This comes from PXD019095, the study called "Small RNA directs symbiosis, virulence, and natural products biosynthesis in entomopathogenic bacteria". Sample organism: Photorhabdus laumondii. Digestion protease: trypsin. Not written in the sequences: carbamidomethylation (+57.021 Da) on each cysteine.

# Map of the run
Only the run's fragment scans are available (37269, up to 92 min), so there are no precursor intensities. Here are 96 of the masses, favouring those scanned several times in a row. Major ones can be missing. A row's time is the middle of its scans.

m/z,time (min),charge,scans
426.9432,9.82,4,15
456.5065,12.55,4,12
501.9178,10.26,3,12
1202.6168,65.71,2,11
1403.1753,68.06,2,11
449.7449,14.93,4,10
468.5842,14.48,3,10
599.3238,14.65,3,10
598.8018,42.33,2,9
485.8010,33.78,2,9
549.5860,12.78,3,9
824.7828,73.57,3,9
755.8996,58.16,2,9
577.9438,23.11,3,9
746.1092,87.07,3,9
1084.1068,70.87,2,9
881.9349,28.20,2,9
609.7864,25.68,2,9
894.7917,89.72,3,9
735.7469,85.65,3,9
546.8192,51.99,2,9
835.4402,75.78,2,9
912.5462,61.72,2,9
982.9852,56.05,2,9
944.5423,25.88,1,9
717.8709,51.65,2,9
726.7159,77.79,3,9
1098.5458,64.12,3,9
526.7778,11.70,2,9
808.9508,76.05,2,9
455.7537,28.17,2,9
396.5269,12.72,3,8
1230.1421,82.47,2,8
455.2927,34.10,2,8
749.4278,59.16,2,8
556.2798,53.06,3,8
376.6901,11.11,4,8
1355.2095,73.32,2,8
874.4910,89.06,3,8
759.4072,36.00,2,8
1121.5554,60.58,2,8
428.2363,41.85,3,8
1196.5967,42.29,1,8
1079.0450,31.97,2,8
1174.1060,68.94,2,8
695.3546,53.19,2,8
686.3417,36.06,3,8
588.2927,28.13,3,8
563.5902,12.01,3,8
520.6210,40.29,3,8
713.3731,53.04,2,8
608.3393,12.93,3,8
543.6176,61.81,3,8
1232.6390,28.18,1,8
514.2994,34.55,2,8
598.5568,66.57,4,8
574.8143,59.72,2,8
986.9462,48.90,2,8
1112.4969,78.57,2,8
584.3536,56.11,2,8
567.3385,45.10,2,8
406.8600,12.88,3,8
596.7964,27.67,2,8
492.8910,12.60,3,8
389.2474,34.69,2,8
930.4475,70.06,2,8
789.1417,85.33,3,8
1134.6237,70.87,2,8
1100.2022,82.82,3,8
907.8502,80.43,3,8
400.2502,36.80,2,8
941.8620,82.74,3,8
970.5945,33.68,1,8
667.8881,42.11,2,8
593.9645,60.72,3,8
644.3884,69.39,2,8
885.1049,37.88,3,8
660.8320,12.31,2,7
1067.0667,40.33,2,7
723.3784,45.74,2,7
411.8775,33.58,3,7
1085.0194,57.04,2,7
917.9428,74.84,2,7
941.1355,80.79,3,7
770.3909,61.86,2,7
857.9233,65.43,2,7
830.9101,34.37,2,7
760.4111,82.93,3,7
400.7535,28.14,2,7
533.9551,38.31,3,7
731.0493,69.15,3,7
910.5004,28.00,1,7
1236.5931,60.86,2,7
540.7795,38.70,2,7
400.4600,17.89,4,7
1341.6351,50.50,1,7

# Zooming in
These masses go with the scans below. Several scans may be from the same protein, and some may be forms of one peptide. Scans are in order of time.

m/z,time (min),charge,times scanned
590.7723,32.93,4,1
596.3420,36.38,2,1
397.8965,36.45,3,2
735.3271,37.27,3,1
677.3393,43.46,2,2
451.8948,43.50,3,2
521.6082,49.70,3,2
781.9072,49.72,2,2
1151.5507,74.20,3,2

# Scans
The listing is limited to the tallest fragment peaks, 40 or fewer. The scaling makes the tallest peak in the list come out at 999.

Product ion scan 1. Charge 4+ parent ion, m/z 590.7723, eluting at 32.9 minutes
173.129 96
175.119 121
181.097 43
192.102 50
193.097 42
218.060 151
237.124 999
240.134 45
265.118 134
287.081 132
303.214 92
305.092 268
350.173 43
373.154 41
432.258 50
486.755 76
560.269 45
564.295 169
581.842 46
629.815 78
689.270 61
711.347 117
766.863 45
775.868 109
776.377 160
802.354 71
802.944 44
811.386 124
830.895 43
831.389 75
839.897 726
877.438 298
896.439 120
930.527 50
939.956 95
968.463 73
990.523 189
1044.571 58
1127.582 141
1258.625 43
Putative peptide: TYCGSIGAEYMHITNTEEKR
Confidence: 0.99
From: 2-oxoglutarate dehydrogenase E1 component (sucA, A0A6L9JM94)
Labelled peaks:
237.12: a2
839.90: y14^2
877.44: y7
305.09: int(CGS)
990.52: y8
564.30: y9^2
776.38: y12^2 iso1
218.06: int(CG)
1127.58: y9
265.12: b2
287.08: int(CGS-18)
811.39: y13^2
175.12: y1
896.44: y15^2
711.35: y11^2
775.87: y12^2
939.96: y16^2
303.21: y2
629.82: y10^2
486.76: y8-18^2
831.39: y14-17^2
968.46: y17^2
432.26: y3
560.27: y14^3
766.86: y12-18^2
1258.63: y10
830.90: y14-18^2

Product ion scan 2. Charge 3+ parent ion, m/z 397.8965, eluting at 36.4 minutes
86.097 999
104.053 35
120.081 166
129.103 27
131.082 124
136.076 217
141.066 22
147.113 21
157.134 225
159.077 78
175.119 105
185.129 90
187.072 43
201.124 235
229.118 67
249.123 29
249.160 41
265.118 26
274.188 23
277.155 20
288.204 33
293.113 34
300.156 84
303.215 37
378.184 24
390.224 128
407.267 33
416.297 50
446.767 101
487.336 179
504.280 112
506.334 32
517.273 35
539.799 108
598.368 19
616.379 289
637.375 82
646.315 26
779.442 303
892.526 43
Putative peptide: LADLYEALKR
Confidence: 0.99
From: 2-oxoglutarate dehydrogenase E1 component (sucA, A0A6L9JM94)
Labelled peaks:
86.10: L/I immonium
779.44: y6
616.38: y5
201.12: int(DL-28)
157.13: a2
136.08: Y immonium
487.34: y4
390.22: y6^2
504.28: y8^2
539.80: y9^2
175.12: y1
446.77: y7^2
185.13: b2
300.16: b3
159.08: int(AD-28)
229.12: int(DL)
416.30: y3
187.07: int(AD)
892.53: y7
249.16: int(LY-28)
303.22: y2
293.11: int(YE)
265.12: int(YE-28)
277.16: int(LY)
598.37: y5-18

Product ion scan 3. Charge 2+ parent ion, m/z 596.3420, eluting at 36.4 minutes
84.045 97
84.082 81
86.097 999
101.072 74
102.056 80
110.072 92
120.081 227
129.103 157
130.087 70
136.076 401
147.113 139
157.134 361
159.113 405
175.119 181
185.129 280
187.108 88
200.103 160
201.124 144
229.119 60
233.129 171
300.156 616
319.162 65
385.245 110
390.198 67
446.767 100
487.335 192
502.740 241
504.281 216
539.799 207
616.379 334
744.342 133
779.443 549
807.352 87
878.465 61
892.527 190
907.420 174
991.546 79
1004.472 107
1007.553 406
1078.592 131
Same neutral mass as scan 2, at another charge and at about the same time. The peaks in common include that scan's y1, y4, y5, y6, y7, y7^2, y8^2 and y9^2.
Putative peptide: LADLYEALKR
Confidence: 0.99
From: 2-oxoglutarate dehydrogenase E1 component (sucA, A0A6L9JM94)
Labelled peaks:
86.10: L/I immonium
300.16: b3
779.44: y6
1007.55: y8
136.08: Y immonium
157.13: a2
616.38: y5
185.13: b2
504.28: y8^2
539.80: y9^2
487.34: y4
892.53: y7
175.12: y1
201.12: int(DL-28)
1078.59: y9
446.77: y7^2
84.05: E-18 immonium
84.08: K-17 immonium
102.06: E immonium
229.12: int(DL)

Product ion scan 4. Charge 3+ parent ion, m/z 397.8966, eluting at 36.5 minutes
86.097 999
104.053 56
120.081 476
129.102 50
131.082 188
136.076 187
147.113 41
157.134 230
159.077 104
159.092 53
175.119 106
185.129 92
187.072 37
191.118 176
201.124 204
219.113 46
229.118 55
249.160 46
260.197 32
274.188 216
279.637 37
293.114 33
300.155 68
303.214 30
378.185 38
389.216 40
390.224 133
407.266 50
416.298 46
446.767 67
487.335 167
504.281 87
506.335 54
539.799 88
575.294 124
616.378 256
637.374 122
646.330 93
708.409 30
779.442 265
Same precursor as scan 2 and at about the same time. Recurring here: that scan's y3, y4, y5, y6, y6^2, y7^2, y8^2 and y9^2.
Putative peptide: LADLYEALKR
Confidence: 0.99
From: 2-oxoglutarate dehydrogenase E1 component (sucA, A0A6L9JM94)
Labelled peaks:
86.10: L/I immonium
779.44: y6
616.38: y5
157.13: a2
201.12: int(DL-28)
136.08: Y immonium
487.34: y4
390.22: y6^2
175.12: y1
159.08: int(AD-28)
185.13: b2
539.80: y9^2
504.28: y8^2
300.16: b3
446.77: y7^2
229.12: int(DL)
416.30: y3
187.07: int(AD)
293.11: int(YE)
303.21: y2

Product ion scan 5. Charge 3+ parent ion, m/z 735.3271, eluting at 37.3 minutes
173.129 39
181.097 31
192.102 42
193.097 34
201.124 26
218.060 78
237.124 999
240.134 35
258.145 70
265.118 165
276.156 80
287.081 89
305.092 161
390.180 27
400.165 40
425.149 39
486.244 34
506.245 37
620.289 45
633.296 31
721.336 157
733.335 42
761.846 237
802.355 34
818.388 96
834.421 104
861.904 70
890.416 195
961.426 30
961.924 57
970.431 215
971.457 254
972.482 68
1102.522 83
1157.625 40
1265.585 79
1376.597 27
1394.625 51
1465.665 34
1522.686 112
Against scan 1, the neutral mass is about 156.10 Da lighter. Shared peaks include scan 1's b2. Shifted by that mass, divided by the ion's charge: that scan's y3 to 276.16 (y2 here), y7 to 721.34 (y6 here), y8 to 834.42 (y7 here), y9^2 to 486.24 (y8^2 here), y10 to 1102.52 (y9 here).
Putative peptide: TYCGSIGAEYMHITNTEEK
Confidence: 0.99
From: 2-oxoglutarate dehydrogenase E1 component (sucA, A0A6L9JM94)
Labelled peaks:
237.12: a2
761.85: y13^2
970.43: y17^2
890.42: y16^2
265.12: b2
305.09: int(CGS)
721.34: y6
1522.69: y13
834.42: y7
818.39: y14^2
287.08: int(CGS-18)
1102.52: y9
276.16: y2
1265.59: y10
218.06: int(CG)
861.90: y15^2
258.15: y2-18
961.92: y17-17^2
1394.63: y11
620.29: y5
733.34: y12^2
425.15: b3
173.13: int(SI-28)
506.25: y4
486.24: y8^2
1465.67: y12
633.30: y10^2
961.43: y17-18^2
201.12: int(SI)

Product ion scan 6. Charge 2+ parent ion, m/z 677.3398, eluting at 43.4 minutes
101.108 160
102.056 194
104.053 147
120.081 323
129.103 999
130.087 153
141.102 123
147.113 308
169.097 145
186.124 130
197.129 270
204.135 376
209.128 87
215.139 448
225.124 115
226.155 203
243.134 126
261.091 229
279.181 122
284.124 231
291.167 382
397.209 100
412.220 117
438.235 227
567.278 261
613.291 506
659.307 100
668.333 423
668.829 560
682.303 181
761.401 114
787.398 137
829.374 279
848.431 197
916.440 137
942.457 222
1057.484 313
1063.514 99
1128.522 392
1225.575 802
Putative peptide: KPADLFDEFSGK
Confidence: 0.99
From: 2-oxoglutarate dehydrogenase E1 component (sucA, A0A6L9JM94)
Labelled peaks:
129.10: y1-18
1225.58: y11
668.83: p-17^2
613.29: y11^2
668.33: p-18^2
1128.52: y10
291.17: y3
204.14: y2
120.08: F immonium
1057.48: y9
147.11: y1
829.37: y7
567.28: y5
284.12: int(PAD)
438.24: y4
942.46: y8
226.16: b2
102.06: E immonium
682.30: y6
101.11: a1
130.09: y1-17
169.10: int(PA)
787.40: b7
916.44: b8
186.12: y2-18
141.10: int(PA-28)
279.18: b3-18
412.22: b4
659.31: int(PADLFD)
397.21: int(PADL)
1063.51: b9
209.13: b2-17

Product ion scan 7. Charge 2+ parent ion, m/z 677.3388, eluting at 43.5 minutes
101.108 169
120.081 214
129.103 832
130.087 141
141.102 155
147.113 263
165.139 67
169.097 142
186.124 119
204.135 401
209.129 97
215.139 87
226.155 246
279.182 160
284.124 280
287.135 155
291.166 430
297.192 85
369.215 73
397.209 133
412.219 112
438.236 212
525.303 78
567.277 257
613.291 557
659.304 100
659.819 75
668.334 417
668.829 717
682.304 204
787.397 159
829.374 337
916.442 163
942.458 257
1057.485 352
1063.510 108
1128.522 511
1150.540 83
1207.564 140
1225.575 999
The same precursor as scan 6 and at about the same time. Recurring here: that scan's y5, y6, y7, y8, y9, y10, y11 and y11^2.
Putative peptide: KPADLFDEFSGK
Confidence: 0.99
From: 2-oxoglutarate dehydrogenase E1 component (sucA, A0A6L9JM94)
Labelled peaks:
1225.58: y11
129.10: y1-18
668.83: p-17^2
613.29: y11^2
1128.52: y10
291.17: y3
668.33: p-18^2
204.14: y2
1057.49: y9
829.37: y7
284.12: int(PAD)
147.11: y1
567.28: y5
942.46: y8
226.16: b2
120.08: F immonium
438.24: y4
682.30: y6
101.11: a1
916.44: b8
279.18: b3-18
787.40: b7
141.10: int(PA-28)
169.10: int(PA)
130.09: y1-17
1207.56: b11
397.21: int(PADL)
186.12: y2-18
412.22: b4
1063.51: b9
659.30: int(PADLFD)
209.13: b2-17
297.19: b3
1150.54: b10
525.30: b5

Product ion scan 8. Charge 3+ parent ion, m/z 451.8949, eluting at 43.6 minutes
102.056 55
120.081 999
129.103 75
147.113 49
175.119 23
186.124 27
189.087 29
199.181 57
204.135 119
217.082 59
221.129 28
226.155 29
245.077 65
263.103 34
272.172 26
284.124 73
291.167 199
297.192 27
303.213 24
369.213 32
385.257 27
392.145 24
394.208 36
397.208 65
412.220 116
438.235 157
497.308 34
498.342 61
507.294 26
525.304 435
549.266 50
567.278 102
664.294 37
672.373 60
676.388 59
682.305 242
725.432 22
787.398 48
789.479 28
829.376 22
Same neutral mass as scan 7, at another charge and at about the same time. Shared peaks include scan 7's b7, y1, y2, y3, y4, y5, y6 and y7.
Putative peptide: KPADLFDEFSGK
Confidence: 0.99
From: 2-oxoglutarate dehydrogenase E1 component (sucA, A0A6L9JM94)
Labelled peaks:
120.08: F immonium
525.30: b5
682.31: y6
291.17: y3
438.24: y4
204.14: y2
412.22: b4
567.28: y5
129.10: y1-18
284.12: int(PAD)
397.21: int(PADL)
245.08: int(DE)
672.37: b6
217.08: int(DE-28)
102.06: E immonium
549.27: y5-18
147.11: y1
787.40: b7
664.29: y6-18
263.10: int(FD)
497.31: a5
226.16: b2
297.19: b3
186.12: y2-18
507.29: b5-18
392.15: int(FDE)
829.38: y7

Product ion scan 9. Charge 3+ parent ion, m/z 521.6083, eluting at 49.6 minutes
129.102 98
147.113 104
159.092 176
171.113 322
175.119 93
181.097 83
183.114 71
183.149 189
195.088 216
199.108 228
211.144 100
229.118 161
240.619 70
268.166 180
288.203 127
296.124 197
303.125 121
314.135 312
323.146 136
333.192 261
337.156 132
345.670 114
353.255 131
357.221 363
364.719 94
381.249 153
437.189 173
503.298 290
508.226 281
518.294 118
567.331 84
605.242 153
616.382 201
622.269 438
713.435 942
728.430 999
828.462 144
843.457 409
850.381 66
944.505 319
Putative peptide: GHQNANLDPLGLWK
Confidence: 0.99
From: 2-oxoglutarate dehydrogenase E1 component (sucA, A0A6L9JM94)
Labelled peaks:
713.44: y6
622.27: b6
357.22: y6^2
171.11: int(LG)
503.30: y4
508.23: b5
333.19: y2
195.09: b2
616.38: y5
183.15: int(PL-28)
268.17: int(PLG)
159.09: W immonium
437.19: b4
229.12: int(LD)
605.24: b6-17
381.25: int(PLGL)
828.46: y7
323.15: b3
303.13: b6-17^2
147.11: y1
211.14: int(PL)
129.10: y1-18
567.33: int(PLGLW)
850.38: b8

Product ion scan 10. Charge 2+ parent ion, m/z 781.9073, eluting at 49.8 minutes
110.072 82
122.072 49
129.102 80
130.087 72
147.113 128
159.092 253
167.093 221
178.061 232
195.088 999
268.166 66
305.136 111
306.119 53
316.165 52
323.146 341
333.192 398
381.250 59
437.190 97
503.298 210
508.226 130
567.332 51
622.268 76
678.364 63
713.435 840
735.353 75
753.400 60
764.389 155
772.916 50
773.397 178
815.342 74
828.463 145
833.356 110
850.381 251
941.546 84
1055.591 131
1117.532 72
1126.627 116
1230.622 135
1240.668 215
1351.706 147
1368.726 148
The same neutral mass as scan 9, at another charge and at about the same time. The peaks in common include that scan's b5, b6, b8, y1, y2, y4, y6 and y7.
Putative peptide: GHQNANLDPLGLWK
Confidence: 0.99
From: 2-oxoglutarate dehydrogenase E1 component (sucA, A0A6L9JM94)
Labelled peaks:
195.09: b2
713.44: y6
333.19: y2
323.15: b3
159.09: W immonium
850.38: b8
167.09: a2
1240.67: y11
503.30: y4
773.40: p-17^2
1368.73: y12
1351.71: y12-17
828.46: y7
1230.62: b12
1055.59: y9
508.23: b5
147.11: y1
1126.63: y10
305.14: b3-18
833.36: b8-17
437.19: b4
941.55: y8
110.07: H immonium
129.10: y1-18
622.27: b6
735.35: b7
1117.53: b11
130.09: y1-17
268.17: int(PLG)
753.40: y13^2
381.25: int(PLGL)
306.12: b3-17
316.17: y2-17
567.33: int(PLGLW)

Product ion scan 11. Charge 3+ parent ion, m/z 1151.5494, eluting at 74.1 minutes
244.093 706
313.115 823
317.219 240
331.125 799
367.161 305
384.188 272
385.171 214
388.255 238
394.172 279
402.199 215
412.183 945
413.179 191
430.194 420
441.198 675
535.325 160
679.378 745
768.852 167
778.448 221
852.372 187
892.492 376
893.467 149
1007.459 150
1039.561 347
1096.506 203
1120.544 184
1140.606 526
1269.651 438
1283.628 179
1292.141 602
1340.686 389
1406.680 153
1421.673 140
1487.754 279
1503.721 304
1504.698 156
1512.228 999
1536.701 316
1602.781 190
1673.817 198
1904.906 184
Putative peptide: QDSVPDLDPAFHNLTEADFAETFNVGSFAIGK
Confidence: 0.99
From: 2-oxoglutarate dehydrogenase E1 component (sucA, A0A6L9JM94)
Labelled peaks:
1512.23: y28^2
412.18: b4-18
313.12: b3-18
331.13: b3
679.38: y7
244.09: b2
441.20: int(PDLD)
1292.14: y24^2
1140.61: y11
1269.65: y12
430.19: b4
1340.69: y13
892.49: y9
1039.56: y10
1503.72: y28-17^2
1487.75: y14
317.22: y3
388.26: y4
778.45: y8
402.20: a4
1673.82: y16
413.18: b4-18 iso1
1602.78: y15
852.37: b8-18
1283.63: y24-17^2
535.33: y5

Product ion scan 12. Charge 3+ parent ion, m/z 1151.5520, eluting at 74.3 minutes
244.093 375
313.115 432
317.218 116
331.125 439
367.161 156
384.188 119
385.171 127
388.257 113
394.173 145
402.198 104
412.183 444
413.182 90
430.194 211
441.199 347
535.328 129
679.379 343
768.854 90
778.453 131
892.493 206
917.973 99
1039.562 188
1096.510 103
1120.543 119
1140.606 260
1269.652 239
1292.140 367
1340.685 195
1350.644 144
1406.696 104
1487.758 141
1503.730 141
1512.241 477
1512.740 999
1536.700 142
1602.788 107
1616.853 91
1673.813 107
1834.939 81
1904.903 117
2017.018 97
Same precursor as scan 11 and at about the same time. Shared peaks include scan 11's y11, y12, y13, y14, y15, y16, y24^2 and y28^2.
Putative peptide: QDSVPDLDPAFHNLTEADFAETFNVGSFAIGK
Confidence: 0.98
From: 2-oxoglutarate dehydrogenase E1 component (sucA, A0A6L9JM94)
Labelled peaks:
1512.74: y28^2 iso1
1512.24: y28^2
412.18: b4-18
331.13: b3
313.12: b3-18
244.09: b2
1292.14: y24^2
441.20: int(PDLD)
679.38: y7
1140.61: y11
1269.65: y12
430.19: b4
892.49: y9
1340.69: y13
1039.56: y10
1503.73: y28-17^2
1487.76: y14
778.45: y8
535.33: y5
317.22: y3
388.26: y4
1673.81: y16
1602.79: y15
402.20: a4
2017.02: y19
413.18: b4-18 iso1

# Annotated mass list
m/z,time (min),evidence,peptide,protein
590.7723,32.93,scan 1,TYCGSIGAEYMHITNTEEKR,sucA
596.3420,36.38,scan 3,LADLYEALKR,sucA
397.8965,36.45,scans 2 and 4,LADLYEALKR,sucA
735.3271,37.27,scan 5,TYCGSIGAEYMHITNTEEK,sucA
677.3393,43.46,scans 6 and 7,KPADLFDEFSGK,sucA
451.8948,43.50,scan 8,KPADLFDEFSGK,sucA
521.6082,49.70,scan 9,GHQNANLDPLGLWK,sucA
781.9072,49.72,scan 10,GHQNANLDPLGLWK,sucA
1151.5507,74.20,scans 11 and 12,QDSVPDLDPAFHNLTEADFAETFNVGSFAIGK,sucA

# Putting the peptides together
- Scans 1, 2, 3, 4, 5, 6, 7, 8, 9, 10, 11 and 12: 6 peptides of 2-oxoglutarate dehydrogenase E1 component (sucA, A0A6L9JM94). These scans cover residues 103-148, 153-182 and 276-287 of its 935 residues.